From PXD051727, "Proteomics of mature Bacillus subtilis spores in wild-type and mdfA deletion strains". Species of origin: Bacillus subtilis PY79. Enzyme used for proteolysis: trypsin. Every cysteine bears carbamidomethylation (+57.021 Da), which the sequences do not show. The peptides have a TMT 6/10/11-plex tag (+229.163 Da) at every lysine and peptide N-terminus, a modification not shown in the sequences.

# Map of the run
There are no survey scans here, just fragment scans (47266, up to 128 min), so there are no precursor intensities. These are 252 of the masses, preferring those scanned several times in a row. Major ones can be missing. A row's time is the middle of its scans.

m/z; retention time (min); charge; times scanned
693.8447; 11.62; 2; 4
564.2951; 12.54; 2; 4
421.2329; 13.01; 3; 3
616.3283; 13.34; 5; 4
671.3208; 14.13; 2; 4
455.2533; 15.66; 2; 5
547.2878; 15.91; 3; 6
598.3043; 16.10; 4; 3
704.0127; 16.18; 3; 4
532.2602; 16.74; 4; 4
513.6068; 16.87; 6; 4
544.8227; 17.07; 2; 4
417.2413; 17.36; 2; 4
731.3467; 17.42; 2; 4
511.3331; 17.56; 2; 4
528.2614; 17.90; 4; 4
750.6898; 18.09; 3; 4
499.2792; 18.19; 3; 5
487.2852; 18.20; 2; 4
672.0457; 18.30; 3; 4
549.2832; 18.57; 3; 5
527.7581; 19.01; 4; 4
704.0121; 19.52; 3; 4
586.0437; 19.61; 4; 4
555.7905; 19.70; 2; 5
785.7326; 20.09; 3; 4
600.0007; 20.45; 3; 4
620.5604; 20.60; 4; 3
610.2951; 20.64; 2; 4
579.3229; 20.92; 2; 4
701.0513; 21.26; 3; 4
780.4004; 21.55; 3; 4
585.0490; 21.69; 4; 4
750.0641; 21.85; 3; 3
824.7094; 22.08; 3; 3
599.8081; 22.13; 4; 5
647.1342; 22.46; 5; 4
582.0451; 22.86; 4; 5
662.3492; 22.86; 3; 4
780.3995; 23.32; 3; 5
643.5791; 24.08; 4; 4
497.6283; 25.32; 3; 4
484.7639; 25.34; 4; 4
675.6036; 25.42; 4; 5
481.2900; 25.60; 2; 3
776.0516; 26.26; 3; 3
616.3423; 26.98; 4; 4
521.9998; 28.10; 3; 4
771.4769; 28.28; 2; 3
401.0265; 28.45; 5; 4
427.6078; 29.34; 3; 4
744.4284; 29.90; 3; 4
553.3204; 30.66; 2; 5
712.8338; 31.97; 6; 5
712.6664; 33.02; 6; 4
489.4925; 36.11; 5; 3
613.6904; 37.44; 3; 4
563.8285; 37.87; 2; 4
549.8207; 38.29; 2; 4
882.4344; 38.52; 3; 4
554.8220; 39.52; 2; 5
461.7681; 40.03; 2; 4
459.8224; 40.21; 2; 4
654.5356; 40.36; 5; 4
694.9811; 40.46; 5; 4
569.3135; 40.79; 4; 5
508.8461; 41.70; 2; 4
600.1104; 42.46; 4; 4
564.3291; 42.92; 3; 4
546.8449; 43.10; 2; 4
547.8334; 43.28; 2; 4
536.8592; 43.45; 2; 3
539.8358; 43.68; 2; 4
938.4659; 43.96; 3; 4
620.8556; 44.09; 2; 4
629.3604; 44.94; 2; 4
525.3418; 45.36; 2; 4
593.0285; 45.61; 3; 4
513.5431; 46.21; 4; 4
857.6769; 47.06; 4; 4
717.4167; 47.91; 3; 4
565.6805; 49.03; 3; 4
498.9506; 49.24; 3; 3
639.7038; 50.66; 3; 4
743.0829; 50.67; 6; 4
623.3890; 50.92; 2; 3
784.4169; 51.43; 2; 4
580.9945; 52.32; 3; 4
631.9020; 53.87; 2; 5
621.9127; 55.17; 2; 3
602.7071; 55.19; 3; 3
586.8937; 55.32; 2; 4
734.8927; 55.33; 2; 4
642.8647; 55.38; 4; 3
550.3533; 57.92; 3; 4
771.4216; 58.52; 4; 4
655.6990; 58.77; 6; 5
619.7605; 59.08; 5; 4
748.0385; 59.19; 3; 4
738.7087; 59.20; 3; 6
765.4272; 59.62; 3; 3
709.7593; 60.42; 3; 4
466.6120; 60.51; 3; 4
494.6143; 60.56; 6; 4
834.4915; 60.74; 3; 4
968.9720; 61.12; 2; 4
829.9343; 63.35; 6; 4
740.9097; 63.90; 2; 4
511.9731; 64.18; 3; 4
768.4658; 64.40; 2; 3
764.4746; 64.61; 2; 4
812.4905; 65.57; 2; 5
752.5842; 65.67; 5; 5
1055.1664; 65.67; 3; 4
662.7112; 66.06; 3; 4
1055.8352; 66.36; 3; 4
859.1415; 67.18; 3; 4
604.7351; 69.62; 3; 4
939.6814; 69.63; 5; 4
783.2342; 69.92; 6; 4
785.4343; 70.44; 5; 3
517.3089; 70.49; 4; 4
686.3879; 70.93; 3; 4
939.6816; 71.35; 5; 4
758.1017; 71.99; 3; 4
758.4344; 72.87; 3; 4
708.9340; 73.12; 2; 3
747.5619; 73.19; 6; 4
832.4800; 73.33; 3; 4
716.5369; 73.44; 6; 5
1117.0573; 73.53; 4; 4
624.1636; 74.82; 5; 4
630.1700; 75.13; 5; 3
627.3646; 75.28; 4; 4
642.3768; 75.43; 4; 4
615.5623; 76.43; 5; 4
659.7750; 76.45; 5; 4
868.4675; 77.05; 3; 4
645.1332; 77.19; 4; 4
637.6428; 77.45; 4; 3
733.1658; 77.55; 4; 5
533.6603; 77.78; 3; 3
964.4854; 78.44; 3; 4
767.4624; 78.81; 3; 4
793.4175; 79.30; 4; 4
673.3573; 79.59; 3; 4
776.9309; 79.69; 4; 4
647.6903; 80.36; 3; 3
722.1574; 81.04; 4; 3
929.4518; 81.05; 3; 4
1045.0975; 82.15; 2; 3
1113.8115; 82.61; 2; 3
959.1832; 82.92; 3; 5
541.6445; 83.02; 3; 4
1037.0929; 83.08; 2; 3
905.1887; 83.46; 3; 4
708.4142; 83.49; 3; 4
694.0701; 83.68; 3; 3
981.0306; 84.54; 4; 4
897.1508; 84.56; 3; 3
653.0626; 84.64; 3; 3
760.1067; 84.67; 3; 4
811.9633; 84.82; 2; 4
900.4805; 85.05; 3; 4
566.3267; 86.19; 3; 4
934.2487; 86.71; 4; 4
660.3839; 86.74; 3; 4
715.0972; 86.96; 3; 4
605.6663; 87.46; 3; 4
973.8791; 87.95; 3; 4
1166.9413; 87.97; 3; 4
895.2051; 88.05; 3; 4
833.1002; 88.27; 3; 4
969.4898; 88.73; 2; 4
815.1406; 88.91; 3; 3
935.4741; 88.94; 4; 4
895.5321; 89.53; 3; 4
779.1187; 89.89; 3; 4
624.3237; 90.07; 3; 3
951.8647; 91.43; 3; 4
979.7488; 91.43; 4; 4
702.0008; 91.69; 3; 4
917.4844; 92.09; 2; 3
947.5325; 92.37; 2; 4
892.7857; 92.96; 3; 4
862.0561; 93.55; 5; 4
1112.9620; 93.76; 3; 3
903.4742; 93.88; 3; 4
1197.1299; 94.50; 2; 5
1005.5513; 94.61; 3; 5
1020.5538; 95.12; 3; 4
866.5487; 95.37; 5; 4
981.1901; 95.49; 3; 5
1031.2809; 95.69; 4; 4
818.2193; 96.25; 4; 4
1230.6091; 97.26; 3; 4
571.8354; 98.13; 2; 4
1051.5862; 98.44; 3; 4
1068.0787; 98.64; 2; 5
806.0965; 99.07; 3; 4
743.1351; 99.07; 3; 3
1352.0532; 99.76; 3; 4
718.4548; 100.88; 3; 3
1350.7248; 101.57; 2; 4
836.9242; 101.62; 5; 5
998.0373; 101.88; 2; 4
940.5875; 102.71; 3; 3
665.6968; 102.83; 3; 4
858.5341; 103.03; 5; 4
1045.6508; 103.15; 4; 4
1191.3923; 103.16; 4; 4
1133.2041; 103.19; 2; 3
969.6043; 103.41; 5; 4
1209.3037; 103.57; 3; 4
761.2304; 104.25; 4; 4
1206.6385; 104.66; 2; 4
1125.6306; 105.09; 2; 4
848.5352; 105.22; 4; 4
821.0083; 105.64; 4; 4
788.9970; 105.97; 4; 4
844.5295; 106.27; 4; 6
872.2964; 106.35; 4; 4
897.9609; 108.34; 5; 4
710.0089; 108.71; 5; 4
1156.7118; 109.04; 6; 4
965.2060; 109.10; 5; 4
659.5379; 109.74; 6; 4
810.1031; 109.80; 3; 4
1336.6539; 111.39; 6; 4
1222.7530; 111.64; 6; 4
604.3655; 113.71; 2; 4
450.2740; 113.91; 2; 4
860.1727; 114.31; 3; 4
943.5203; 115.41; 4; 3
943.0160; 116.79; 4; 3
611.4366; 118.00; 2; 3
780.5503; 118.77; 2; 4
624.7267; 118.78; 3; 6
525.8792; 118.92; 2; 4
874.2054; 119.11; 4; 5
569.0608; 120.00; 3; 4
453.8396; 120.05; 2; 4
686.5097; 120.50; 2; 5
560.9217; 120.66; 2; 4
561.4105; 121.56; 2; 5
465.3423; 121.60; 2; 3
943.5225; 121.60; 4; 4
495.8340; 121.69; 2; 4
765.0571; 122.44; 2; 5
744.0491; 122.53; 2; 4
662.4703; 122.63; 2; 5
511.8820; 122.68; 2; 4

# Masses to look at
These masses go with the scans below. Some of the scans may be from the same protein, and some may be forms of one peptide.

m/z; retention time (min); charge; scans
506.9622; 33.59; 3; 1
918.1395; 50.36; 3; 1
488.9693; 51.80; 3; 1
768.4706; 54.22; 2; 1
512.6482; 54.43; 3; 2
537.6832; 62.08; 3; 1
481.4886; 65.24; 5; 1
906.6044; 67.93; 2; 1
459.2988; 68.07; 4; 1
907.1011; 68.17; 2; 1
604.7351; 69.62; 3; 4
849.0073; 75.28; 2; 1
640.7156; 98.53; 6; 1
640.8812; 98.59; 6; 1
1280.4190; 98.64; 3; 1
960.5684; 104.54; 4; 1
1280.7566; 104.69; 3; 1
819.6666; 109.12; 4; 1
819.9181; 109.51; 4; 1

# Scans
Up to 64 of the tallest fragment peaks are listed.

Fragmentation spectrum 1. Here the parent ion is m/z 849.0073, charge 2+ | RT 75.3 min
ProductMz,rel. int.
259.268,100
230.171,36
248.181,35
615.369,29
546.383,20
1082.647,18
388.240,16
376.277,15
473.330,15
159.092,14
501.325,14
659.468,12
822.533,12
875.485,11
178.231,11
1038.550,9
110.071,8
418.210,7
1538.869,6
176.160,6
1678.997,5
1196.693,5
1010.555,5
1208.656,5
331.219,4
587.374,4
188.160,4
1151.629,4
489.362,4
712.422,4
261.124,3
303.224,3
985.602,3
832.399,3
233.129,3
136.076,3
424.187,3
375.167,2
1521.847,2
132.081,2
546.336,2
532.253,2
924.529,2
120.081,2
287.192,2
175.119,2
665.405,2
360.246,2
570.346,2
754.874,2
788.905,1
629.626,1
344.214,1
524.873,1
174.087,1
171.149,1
Likeliest peptide: TGINPYYLGLK [confident, 99%]
Fragment annotation:
mz,ion
136.08,imm Y
230.17,tag ion
233.13,int(PY-28)
261.12,int(PY)
303.22,a1
331.22,b1
360.25,a2
375.17,int(NPY)
376.28,y1
388.24,b2
424.19,int(PYY)
473.33,a3
489.36,y2
501.33,b3
546.38,y3
587.37,a4
615.37,b4
659.47,y4
712.42,b5
822.53,y5
875.49,b6
985.60,y6
1010.56,a7
1038.55,b7
1082.65,y7
1151.63,b8
1196.69,y8
1208.66,b9

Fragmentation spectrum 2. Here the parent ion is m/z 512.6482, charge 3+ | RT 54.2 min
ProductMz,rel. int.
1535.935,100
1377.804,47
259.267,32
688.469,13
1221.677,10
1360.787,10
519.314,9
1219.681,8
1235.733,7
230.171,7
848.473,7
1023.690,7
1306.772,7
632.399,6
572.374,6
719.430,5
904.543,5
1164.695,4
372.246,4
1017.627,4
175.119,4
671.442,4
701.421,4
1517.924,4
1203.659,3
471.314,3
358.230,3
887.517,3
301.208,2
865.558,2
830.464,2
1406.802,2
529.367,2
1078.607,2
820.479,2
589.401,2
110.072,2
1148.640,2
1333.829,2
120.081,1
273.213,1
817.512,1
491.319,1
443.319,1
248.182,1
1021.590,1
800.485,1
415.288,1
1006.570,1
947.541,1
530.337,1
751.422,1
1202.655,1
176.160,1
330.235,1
Likeliest peptide: AAFLSEVGKR [confident, 99%]
Fragment annotation:
mz,ion
120.08,imm F
175.12,y1
230.17,tag ion
273.21,a1
301.21,b1
372.25,b2
491.32,a3
519.31,b3
572.37,y3-17
589.40,y3
632.40,b4
671.44,y4-17
688.47,y4
701.42,b5-18
719.43,b5
800.49,y5-17
817.51,y5
820.48,a6
830.46,b6-18
848.47,b6
887.52,y6-17
904.54,y6
947.54,b7
1017.63,y7
1164.70,y8
1235.73,y9
1535.94,prec

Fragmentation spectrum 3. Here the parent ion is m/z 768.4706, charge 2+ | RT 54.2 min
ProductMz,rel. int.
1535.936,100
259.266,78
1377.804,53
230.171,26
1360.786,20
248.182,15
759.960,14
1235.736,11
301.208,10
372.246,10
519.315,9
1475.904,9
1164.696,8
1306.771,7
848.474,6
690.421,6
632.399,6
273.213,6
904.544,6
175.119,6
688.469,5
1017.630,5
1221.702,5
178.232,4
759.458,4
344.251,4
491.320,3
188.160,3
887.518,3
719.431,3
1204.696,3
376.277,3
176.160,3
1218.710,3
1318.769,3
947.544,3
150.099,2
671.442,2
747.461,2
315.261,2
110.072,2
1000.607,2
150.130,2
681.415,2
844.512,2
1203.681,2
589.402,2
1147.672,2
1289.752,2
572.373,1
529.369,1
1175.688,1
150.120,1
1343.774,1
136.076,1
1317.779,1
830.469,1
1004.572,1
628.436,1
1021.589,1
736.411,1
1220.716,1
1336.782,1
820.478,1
The same neutral mass as scan 2, in a different charge state and at about the same time. The peaks in common include that scan's b7, y1, y3, y4, y6, y7, y8 and y9.
Likeliest peptide: AAFLSEVGKR [confident, 99%]
Fragment annotation:
mz,ion
175.12,y1
230.17,tag ion
273.21,a1
301.21,b1
344.25,a2
372.25,b2
491.32,a3
519.32,b3
572.37,y3-17
589.40,y3
632.40,b4
671.44,y4-17
681.42,b9^2
688.47,y4
719.43,b5
759.96,prec-17^2
820.48,a6
830.47,b6-18
848.47,b6
887.52,y6-17
904.54,y6
947.54,b7
1000.61,y7-17
1004.57,b8
1017.63,y7
1147.67,y8-17
1164.70,y8
1218.71,y9-17
1235.74,y9
1535.94,prec

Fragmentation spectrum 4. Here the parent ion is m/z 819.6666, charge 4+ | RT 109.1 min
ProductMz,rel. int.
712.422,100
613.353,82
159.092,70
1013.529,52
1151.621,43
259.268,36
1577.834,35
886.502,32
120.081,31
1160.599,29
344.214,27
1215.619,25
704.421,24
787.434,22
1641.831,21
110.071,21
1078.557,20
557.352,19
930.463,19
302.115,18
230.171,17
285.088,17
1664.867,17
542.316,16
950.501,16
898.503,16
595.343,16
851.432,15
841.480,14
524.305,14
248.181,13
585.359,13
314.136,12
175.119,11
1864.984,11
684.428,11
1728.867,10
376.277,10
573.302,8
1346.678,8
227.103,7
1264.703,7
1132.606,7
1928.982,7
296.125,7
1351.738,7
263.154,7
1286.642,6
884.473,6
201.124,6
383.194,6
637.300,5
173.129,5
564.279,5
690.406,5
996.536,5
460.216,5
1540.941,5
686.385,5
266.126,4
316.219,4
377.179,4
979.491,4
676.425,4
Likeliest peptide: NPTAVWDFWSLSPESLHQVTILM(ox)SDR picked at isotope +1 [confident, 99%]
Fragment annotation:
mz,ion
110.07,imm H
120.08,imm F
159.09,imm W
173.13,int(SL-28)
175.12,y1
201.12,int(SL)
227.10,int(PE)
230.17,tag ion
266.13,int(HQ)
296.13,int(SPE-18)
302.12,int(WD)
314.14,int(SPE)
316.22,a1
344.21,b1
377.18,y3
460.22,y4-64
524.31,b3-18
542.32,b3
564.28,int(PESLH)
573.30,y5-64
585.36,a4
595.34,b4-18
613.35,b4
637.30,y5
684.43,a5
686.39,y6-64
712.42,b5
787.43,y7-64
851.43,y7
886.50,y8-64
898.50,b6
950.50,y8
1013.53,b7
1078.56,y9
1132.61,a8
1151.62,y10-64
1160.60,b8
1215.62,y10
1264.70,y11-64
1346.68,b9
1351.74,y12-64
1577.83,y14-64
1641.83,y14
1664.87,y15-64
1728.87,y15
1864.98,y17-64
1928.98,y17

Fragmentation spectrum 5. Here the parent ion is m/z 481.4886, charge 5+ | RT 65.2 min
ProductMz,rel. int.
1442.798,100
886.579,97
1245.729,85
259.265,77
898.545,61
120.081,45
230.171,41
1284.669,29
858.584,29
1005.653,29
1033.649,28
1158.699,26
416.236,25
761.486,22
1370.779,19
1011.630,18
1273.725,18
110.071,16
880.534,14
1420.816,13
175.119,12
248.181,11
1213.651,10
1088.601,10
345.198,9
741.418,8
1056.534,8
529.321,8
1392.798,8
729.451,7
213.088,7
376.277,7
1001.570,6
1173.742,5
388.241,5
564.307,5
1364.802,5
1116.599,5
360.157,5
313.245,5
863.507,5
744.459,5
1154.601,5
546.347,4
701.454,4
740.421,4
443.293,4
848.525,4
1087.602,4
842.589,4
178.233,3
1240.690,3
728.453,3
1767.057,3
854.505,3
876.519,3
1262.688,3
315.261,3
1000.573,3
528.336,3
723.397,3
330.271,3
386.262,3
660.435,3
Likeliest peptide: DAIKFPDFIHTQKR [confident, 99%]
Fragment annotation:
mz,ion
110.07,imm H
120.08,imm F
175.12,y1
213.09,int(PD)
230.17,tag ion
345.20,b1
360.16,int(FPD)
388.24,a2
416.24,b2
529.32,b3
660.44,y3
744.46,y4-17
761.49,y4
858.58,a4
880.53,y5-18
886.58,b4
898.55,y5
1005.65,a5
1011.63,y6
1033.65,b5
1158.70,y7
1245.73,b7
1273.73,y8
1364.80,a8
1370.78,y9
1392.80,b8

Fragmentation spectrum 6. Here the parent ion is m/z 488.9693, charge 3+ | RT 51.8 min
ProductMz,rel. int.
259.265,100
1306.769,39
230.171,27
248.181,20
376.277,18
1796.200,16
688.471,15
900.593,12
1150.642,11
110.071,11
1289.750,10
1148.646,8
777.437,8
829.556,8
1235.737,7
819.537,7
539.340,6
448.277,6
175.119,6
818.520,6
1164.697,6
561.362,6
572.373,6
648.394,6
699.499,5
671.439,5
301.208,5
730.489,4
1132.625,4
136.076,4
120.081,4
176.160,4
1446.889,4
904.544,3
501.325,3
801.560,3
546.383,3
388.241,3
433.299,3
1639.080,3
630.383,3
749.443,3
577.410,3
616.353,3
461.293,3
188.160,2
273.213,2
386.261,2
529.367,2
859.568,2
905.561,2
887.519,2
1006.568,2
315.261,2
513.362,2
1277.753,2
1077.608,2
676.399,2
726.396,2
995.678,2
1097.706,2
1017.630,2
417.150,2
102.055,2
Compared with scan 2, the neutral mass is about 71.04 Da lighter. The peaks in common include scan 2's b1, y1, y4, y6, y7 and y8. Shifted by that mass: scan 2's b3 to 448.28 (b2 here), b4 to 561.36 (b3 here), b5 to 648.39 (b4 here), b6 to 777.44 (b5 here).
Likeliest peptide: AFLSEVGKR [confident, 99%]
Fragment annotation:
mz,ion
102.06,imm E
120.08,imm F
175.12,y1
230.17,tag ion
273.21,a1
301.21,b1
448.28,b2
561.36,b3
572.37,y3-17
630.38,b4-18
648.39,b4
671.44,y4-17
688.47,y4
749.44,a5
777.44,b5
887.52,y6-17
904.54,y6
1017.63,y7
1164.70,y8

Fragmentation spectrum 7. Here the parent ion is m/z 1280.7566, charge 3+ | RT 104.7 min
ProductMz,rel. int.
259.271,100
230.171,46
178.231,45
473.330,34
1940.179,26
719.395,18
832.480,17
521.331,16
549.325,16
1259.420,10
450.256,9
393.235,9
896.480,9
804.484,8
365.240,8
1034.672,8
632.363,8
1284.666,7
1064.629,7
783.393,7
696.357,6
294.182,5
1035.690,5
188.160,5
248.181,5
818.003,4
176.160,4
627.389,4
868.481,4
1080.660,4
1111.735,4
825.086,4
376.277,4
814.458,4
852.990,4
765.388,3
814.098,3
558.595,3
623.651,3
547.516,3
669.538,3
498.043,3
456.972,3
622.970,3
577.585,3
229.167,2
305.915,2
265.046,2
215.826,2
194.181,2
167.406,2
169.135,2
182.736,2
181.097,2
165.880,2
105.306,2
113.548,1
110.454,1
Likeliest peptide: YGVM(ox)SIPTLLVLKDGEVVETSVGFKPK picked at isotope +1 [fairly confident, 90%]
Fragment annotation:
mz,ion
230.17,tag ion
365.24,a1
376.28,y1
393.24,b1
450.26,b2
473.33,y2
521.33,a3
549.33,b3
632.36,b4-64
696.36,b4
719.40,b5-64
765.39,b5-18
783.39,b5
832.48,b6-64
868.48,a6
896.48,b6
1034.67,y5

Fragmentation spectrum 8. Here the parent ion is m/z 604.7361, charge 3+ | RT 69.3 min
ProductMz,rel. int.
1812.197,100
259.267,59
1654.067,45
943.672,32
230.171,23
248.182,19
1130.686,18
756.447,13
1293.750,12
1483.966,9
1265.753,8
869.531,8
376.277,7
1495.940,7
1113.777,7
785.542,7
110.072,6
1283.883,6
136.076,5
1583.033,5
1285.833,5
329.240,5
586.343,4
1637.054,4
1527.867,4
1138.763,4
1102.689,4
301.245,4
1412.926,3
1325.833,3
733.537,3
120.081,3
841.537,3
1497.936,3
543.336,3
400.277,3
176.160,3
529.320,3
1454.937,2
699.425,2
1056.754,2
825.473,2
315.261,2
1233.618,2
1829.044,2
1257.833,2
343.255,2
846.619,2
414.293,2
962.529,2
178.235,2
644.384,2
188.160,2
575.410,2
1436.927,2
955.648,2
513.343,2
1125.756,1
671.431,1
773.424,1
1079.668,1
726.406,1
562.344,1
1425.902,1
Likeliest peptide: VAEGLGLPIKK [confident, 99%]
Fragment annotation:
mz,ion
230.17,tag ion
301.25,a1
329.24,b1
376.28,y1
400.28,b2
529.32,b3
586.34,b4
671.43,a5
699.43,b5
733.54,y2
756.45,b6
841.54,a7
846.62,y3
869.53,b7
943.67,y4
1056.75,y5
1079.67,b9
1113.78,y6
1283.88,y8
1412.93,y9
1436.93,b10
1483.97,y10
1812.20,prec

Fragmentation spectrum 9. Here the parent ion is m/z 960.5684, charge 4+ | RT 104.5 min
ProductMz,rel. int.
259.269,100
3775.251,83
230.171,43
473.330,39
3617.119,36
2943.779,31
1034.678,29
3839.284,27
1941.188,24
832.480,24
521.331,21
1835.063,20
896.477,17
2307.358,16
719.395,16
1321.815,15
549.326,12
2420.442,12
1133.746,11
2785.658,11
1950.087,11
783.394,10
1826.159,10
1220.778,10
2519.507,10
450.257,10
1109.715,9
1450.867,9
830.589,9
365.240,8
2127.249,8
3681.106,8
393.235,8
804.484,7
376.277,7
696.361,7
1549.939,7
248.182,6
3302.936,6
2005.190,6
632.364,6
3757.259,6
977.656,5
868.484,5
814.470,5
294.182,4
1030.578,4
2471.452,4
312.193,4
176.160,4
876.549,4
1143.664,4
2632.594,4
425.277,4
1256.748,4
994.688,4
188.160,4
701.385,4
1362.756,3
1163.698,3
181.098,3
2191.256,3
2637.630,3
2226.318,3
Likeliest peptide: YGVM(ox)SIPTLLVLKDGEVVETSVGFKPK [confident, 99%]
Fragment annotation:
mz,ion
230.17,tag ion
294.18,int(IPT-18)
312.19,int(IPT)
365.24,a1
376.28,y1
393.24,b1
425.28,int(IPTL)
450.26,b2
473.33,y2
521.33,a3
549.33,b3
632.36,b4-64
696.36,b4
719.40,b5-64
783.39,b5
830.59,y3
832.48,b6-64
868.48,a6
896.48,b6
977.66,y4
1030.58,b8-64
1034.68,y5
1133.75,y6
1143.66,b9-64
1220.78,y7
1256.75,b10-64
1450.87,y9
1549.94,y10
1826.16,b13-64
1835.06,y13
1941.19,b14-64
1950.09,y14
2005.19,b14
2127.25,b16-64
2191.26,b16
2226.32,b17-64
2307.36,y15
2420.44,y16
2519.51,y17
2632.59,y18
2943.78,y21
3302.94,b25-64

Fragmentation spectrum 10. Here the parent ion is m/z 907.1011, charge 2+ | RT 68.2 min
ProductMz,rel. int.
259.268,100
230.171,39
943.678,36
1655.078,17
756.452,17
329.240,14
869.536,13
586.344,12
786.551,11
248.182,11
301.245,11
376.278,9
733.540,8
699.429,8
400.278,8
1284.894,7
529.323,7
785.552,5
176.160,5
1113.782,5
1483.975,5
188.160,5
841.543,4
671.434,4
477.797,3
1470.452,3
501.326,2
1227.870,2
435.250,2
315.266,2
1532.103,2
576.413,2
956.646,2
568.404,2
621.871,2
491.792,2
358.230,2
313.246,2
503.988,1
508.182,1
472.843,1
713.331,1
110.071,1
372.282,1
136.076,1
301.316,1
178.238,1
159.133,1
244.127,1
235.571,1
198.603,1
Likeliest peptide: VAEGLGLPIKK picked at isotope +1 [confident, 99%]
Fragment annotation:
mz,ion
230.17,tag ion
301.25,a1
329.24,b1
372.28,a2
376.28,y1
400.28,b2
501.33,a3
529.32,b3
568.40,int(PIK)
586.34,b4
671.43,a5
699.43,b5
733.54,y2
756.45,b6
841.54,a7
869.54,b7
943.68,y4
1113.78,y6
1483.98,y10

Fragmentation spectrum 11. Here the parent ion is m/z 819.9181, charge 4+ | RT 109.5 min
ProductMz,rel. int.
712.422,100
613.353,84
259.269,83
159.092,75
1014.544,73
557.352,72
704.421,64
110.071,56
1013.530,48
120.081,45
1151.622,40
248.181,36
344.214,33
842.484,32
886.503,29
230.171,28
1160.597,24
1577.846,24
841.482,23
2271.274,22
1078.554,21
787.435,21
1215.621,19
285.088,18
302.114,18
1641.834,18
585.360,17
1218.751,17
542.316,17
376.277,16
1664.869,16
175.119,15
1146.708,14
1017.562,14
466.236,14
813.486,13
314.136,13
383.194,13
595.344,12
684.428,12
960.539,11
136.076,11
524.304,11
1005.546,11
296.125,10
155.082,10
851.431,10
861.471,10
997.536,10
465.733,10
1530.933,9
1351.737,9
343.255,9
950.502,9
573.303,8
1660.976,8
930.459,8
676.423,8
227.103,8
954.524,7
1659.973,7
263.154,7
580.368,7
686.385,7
Likeliest peptide: NPTAVWDFWSLSPESLHQVTILM(ox)SDR picked at isotope +2 [fairly confident, 90%]
Fragment annotation:
mz,ion
110.07,imm H
120.08,imm F
159.09,imm W
175.12,y1
230.17,tag ion
296.13,int(SPE-18)
314.14,int(SPE)
344.21,b1
524.30,b3-18
542.32,b3
573.30,y5-64
585.36,a4
595.34,b4-18
613.35,b4
684.43,a5
686.39,y6-64
712.42,b5
787.44,y7-64
851.43,y7
886.50,y8-64
950.50,y8
1013.53,b7
1078.55,y9
1151.62,y10-64
1160.60,b8
1215.62,y10
1351.74,y12-64
1641.83,y14
1664.87,y15-64

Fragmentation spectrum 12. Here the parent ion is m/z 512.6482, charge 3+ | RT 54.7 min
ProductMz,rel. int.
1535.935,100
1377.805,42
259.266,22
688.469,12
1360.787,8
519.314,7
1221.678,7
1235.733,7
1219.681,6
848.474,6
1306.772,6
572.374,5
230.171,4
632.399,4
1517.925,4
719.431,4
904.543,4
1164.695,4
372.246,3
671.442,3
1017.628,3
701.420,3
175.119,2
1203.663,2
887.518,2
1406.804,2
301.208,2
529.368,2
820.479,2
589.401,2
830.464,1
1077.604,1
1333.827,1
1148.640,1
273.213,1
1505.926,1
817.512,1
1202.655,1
Same precursor as scan 2. The peaks in common include scan 2's y1, y3, y4, y5, y6, y7, y8 and y9.
Likeliest peptide: AAFLSEVGKR [confident, 99%]
Fragment annotation:
mz,ion
175.12,y1
230.17,tag ion
273.21,a1
301.21,b1
372.25,b2
519.31,b3
572.37,y3-17
589.40,y3
632.40,b4
671.44,y4-17
688.47,y4
701.42,b5-18
719.43,b5
817.51,y5
820.48,a6
830.46,b6-18
848.47,b6
887.52,y6-17
904.54,y6
1017.63,y7
1164.70,y8
1235.73,y9
1535.94,prec

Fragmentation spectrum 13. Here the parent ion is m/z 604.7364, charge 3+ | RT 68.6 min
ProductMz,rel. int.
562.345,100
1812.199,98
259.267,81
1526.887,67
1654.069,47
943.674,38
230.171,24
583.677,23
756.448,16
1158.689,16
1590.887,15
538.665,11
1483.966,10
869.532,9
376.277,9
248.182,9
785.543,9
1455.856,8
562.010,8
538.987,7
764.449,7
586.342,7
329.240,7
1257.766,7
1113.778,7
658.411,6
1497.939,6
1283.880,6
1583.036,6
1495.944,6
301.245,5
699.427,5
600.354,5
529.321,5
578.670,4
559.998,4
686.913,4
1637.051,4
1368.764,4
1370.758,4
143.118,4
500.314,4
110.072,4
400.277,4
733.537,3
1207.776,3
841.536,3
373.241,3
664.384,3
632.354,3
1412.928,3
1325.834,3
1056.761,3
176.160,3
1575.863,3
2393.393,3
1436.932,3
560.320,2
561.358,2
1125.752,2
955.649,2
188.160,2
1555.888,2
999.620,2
Same precursor as scan 8. Shared peaks include scan 8's y1, y2, y4, y5, y6, y8, y9 and y10.
Likeliest peptide: VAEGLGLPIKK [confident, 99%]
Fragment annotation:
mz,ion
230.17,tag ion
301.25,a1
329.24,b1
376.28,y1
400.28,b2
529.32,b3
586.34,b4
699.43,b5
733.54,y2
756.45,b6
841.54,a7
869.53,b7
943.67,y4
1056.76,y5
1113.78,y6
1283.88,y8
1412.93,y9
1436.93,b10
1483.97,y10
1812.20,prec

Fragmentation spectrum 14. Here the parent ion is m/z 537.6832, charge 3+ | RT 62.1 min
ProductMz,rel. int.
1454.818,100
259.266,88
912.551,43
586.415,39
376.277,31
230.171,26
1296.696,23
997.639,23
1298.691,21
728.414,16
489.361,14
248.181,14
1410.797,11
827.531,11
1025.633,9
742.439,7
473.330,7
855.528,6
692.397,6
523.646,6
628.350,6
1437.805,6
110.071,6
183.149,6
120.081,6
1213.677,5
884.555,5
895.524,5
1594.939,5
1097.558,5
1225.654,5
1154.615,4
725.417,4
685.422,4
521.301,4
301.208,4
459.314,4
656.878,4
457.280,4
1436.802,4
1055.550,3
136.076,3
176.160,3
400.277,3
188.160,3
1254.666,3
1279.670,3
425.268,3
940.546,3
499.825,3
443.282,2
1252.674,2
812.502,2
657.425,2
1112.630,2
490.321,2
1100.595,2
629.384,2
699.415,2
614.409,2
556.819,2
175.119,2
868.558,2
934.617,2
Likeliest peptide: RVAEGLGLPIK [confident, 99%]
Fragment annotation:
mz,ion
230.17,tag ion
376.28,y1
489.36,y2
586.42,y3
657.43,a4
685.42,b4
725.42,b5-17
742.44,b5
827.53,a6
855.53,b6
884.56,a7
895.52,b7-17
912.55,b7
997.64,a8
1025.63,b8

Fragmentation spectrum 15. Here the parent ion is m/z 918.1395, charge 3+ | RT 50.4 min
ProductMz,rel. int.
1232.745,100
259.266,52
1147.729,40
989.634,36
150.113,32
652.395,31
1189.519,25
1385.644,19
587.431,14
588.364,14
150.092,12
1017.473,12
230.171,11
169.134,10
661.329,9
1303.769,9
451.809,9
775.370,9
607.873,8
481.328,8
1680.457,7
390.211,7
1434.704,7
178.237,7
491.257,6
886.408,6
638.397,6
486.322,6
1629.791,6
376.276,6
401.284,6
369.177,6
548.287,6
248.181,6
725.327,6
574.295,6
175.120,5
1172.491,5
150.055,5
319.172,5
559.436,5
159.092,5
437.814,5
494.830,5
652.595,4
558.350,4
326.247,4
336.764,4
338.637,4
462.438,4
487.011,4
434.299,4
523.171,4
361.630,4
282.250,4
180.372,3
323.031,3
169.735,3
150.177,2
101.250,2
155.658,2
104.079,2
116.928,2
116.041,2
Likeliest peptide: KLTTSWGAPVGDNQNSM(ox)TAGSR [confident, 98%]
Fragment annotation:
mz,ion
159.09,imm W
175.12,y1
230.17,tag ion
319.17,y3
369.18,int(PVGD)
390.21,y4
401.28,b3^2
451.81,b4^2
486.32,b5-18^2
491.26,y5
559.44,a1
574.30,y6-64
587.43,b1
588.36,b6^2
607.87,b7-18^2
652.40,b8^2
661.33,y7-64
725.33,y7
775.37,y8-64
989.63,b5
1017.47,y10-64
1189.52,y12-64
1232.75,b7
1303.77,b8
1385.64,y14-64

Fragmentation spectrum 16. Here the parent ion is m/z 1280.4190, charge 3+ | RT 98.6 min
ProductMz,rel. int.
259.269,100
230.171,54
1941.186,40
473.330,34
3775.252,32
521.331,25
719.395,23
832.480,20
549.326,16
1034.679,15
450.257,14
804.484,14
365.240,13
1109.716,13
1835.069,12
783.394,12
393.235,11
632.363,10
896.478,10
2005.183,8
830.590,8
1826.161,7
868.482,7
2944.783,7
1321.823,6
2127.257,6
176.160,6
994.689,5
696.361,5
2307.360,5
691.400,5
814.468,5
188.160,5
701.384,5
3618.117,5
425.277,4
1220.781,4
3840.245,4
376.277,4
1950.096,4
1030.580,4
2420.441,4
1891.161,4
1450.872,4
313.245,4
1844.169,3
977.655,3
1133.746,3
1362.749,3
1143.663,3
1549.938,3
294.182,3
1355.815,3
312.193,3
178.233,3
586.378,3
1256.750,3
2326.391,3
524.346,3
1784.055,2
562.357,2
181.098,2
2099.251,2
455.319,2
The same neutral mass as scan 9, in a different charge state, but 6 min earlier. The peaks in common include that scan's y6, y7, y9, y10, y13, y14, y15 and y16.
Likeliest peptide: YGVM(ox)SIPTLLVLKDGEVVETSVGFKPK [confident, 99%]
Fragment annotation:
mz,ion
230.17,tag ion
294.18,int(IPT-18)
312.19,int(IPT)
365.24,a1
376.28,y1
393.24,b1
425.28,int(IPTL)
450.26,b2
455.32,y2-18
473.33,y2
521.33,a3
524.35,int(PTLLV)
549.33,b3
562.36,int(GFK)
586.38,int(LKD)
632.36,b4-64
696.36,b4
719.40,b5-64
783.39,b5
830.59,y3
832.48,b6-64
868.48,a6
896.48,b6
977.66,y4
1030.58,b8-64
1034.68,y5
1133.75,y6
1143.66,b9-64
1220.78,y7
1256.75,b10-64
1321.82,y8
1355.82,b11-64
1450.87,y9
1549.94,y10
1826.16,b13-64
1835.07,y13
1941.19,b14-64
1950.10,y14
2005.18,b14
2127.26,b16-64
2307.36,y15
2420.44,y16

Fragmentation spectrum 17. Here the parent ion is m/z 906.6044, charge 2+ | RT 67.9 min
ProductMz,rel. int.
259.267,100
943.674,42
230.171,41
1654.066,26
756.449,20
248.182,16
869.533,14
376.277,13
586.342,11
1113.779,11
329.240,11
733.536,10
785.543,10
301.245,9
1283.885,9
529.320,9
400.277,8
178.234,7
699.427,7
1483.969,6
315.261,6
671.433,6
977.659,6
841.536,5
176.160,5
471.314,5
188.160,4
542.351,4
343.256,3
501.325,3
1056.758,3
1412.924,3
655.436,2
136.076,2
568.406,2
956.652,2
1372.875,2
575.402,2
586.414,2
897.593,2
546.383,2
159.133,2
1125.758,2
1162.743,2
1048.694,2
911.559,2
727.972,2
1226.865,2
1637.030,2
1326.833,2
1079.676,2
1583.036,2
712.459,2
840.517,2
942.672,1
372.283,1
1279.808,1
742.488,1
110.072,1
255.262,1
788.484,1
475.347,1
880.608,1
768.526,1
The same neutral mass as scan 13, at another charge. Recurring here: that scan's y1, y2, y4, y5, y6, y8, y9 and y10.
Likeliest peptide: VAEGLGLPIKK [fairly confident, 90%]
Fragment annotation:
mz,ion
230.17,tag ion
301.25,a1
329.24,b1
372.28,a2
376.28,y1
400.28,b2
501.33,a3
529.32,b3
568.41,int(PIK)
586.34,b4
671.43,a5
699.43,b5
733.54,y2
742.49,y10^2
756.45,b6
841.54,a7
869.53,b7
897.59,prec-18^2
943.67,y4
1056.76,y5
1079.68,b9
1113.78,y6
1226.87,y7
1283.89,y8
1412.92,y9
1483.97,y10

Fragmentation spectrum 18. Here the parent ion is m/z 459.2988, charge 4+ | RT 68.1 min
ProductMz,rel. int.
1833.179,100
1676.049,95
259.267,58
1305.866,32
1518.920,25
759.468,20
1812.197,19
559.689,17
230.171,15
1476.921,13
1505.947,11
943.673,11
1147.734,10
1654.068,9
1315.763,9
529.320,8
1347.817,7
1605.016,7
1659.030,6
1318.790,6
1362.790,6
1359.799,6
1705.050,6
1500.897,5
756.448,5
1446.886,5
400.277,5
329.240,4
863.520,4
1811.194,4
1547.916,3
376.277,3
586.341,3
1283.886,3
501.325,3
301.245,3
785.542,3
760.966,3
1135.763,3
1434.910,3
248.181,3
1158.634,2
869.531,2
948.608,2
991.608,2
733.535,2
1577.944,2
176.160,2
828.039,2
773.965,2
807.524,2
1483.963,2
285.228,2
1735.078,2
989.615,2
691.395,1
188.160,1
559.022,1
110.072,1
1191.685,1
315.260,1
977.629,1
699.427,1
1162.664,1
Likeliest peptide: no reliable match

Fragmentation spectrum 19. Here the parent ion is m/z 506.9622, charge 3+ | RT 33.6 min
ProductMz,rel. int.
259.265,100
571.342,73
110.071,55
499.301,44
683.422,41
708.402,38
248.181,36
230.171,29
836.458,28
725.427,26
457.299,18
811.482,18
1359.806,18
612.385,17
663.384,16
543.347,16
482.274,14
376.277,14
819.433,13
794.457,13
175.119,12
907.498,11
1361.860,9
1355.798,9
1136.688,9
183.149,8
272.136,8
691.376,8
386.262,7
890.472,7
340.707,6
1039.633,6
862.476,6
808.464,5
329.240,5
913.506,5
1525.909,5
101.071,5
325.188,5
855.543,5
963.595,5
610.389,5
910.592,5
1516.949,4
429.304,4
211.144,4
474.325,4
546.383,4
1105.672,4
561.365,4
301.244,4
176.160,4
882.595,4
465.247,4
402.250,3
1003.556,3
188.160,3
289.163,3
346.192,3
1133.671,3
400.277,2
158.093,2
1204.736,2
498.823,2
Likeliest peptide: VGANHQALPINR [confident, 99%]
Fragment annotation:
mz,ion
101.07,imm Q
110.07,imm H
158.09,y1-17
175.12,y1
183.15,int(LP-28)
211.14,int(LP)
230.17,tag ion
272.14,y2-17
289.16,y2
301.24,a1
325.19,int(PIN)
329.24,b1
346.19,b5-17^2
386.26,b2
402.25,y3
429.30,a3
457.30,b3
482.27,y4-17
499.30,y4
543.35,a4
571.34,b4
612.39,y5
683.42,y6
691.38,b5-17
708.40,b5
794.46,y7-17
808.46,a6
811.48,y7
819.43,b6-17
836.46,b6
890.47,b7-17
907.50,b7
1003.56,b8-17

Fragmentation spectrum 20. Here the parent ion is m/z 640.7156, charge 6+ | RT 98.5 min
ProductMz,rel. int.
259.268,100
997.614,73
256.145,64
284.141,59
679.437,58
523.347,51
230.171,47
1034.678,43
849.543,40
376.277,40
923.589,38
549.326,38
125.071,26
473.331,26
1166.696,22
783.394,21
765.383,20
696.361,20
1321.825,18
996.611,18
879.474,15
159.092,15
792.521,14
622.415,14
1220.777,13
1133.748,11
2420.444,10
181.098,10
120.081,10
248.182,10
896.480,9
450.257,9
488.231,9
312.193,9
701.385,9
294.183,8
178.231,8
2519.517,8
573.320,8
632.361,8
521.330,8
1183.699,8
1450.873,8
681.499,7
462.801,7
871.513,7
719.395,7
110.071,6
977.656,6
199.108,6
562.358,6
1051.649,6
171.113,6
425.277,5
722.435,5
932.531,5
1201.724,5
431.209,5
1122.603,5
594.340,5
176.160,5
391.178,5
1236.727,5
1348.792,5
Same neutral mass as scan 9, at another charge, but 6 min earlier. The peaks in common include that scan's y2, y4, y5, y6, y7, y9, y16 and y17.
Likeliest peptide: YGVM(ox)SIPTLLVLKDGEVVETSVGFKPK [confident, 99%]
Fragment annotation:
mz,ion
120.08,imm F
230.17,tag ion
294.18,int(IPT-18)
312.19,int(IPT)
376.28,y1
425.28,int(IPTL)
450.26,b2
473.33,y2
521.33,a3
549.33,b3
562.36,int(GFK)
632.36,b4-64
696.36,b4
719.40,b5-64
765.38,b5-18
783.39,b5
896.48,b6
977.66,y4
1034.68,y5
1133.75,y6
1201.72,y16-18^2
1220.78,y7
1321.83,y8
1450.87,y9
2420.44,y16
2519.52,y17

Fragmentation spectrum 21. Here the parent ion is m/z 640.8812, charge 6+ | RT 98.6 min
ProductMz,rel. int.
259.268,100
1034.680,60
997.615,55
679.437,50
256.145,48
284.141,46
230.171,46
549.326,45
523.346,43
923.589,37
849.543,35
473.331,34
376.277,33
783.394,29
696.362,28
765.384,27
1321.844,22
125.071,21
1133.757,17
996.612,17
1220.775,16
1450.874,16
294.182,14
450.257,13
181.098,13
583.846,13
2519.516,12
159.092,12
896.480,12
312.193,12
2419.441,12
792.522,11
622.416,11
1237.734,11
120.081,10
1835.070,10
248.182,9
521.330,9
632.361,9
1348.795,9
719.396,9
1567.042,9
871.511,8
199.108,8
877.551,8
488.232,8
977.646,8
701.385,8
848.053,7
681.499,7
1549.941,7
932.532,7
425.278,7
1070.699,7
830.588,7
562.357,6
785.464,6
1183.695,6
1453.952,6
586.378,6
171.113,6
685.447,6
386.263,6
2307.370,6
Likeliest peptide: YGVM(ox)SIPTLLVLKDGEVVETSVGFKPK picked at isotope +1 [confident, 99%]
Fragment annotation:
mz,ion
120.08,imm F
230.17,tag ion
294.18,int(IPT-18)
312.19,int(IPT)
376.28,y1
425.28,int(IPTL)
450.26,b2
473.33,y2
521.33,a3
549.33,b3
562.36,int(GFK)
586.38,int(LKD)
632.36,b4-64
685.45,int(VLKD)
696.36,b4
719.40,b5-64
765.38,b5-18
783.39,b5
830.59,y3
896.48,b6
1034.68,y5
1133.76,y6
1220.78,y7
1450.87,y9
1549.94,y10
1835.07,y13
2307.37,y15
2519.52,y17

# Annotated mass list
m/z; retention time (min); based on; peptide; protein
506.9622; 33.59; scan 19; VGANHQALPINR; katA
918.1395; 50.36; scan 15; KLTTSWGAPVGDNQNSM(ox)TAGSR; katA
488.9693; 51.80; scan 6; AFLSEVGKR; katA
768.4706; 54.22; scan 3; AAFLSEVGKR; katA
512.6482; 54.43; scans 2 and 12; AAFLSEVGKR; katA
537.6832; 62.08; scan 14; RVAEGLGLPIK; katA
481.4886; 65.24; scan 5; DAIKFPDFIHTQKR; katA
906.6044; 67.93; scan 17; VAEGLGLPIKK; katA
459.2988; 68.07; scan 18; unassigned; -
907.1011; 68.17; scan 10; VAEGLGLPIKK picked at isotope +1; katA
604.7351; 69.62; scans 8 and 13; VAEGLGLPIKK; katA
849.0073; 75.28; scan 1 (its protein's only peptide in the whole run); TGINPYYLGLK; spoVR (rests on one peptide)
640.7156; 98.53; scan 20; YGVM(ox)SIPTLLVLKDGEVVETSVGFKPK; trxA
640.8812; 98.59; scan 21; YGVM(ox)SIPTLLVLKDGEVVETSVGFKPK picked at isotope +1; trxA
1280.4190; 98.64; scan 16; YGVM(ox)SIPTLLVLKDGEVVETSVGFKPK; trxA
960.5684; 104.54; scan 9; YGVM(ox)SIPTLLVLKDGEVVETSVGFKPK; trxA
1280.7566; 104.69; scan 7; YGVM(ox)SIPTLLVLKDGEVVETSVGFKPK picked at isotope +1; trxA
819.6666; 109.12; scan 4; NPTAVWDFWSLSPESLHQVTILM(ox)SDR picked at isotope +1; katA
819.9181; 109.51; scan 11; NPTAVWDFWSLSPESLHQVTILM(ox)SDR picked at isotope +2; katA

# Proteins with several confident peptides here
- Scans 2, 3, 4, 5, 6, 8, 10, 11, 12, 13, 14, 15, 17 and 19: 8 peptides of Vegetative catalase (katA, P26901). These scans cover residues 5-26, 76-85, 136-149, 157-182, 345-356 and 470-481 of its 483 residues.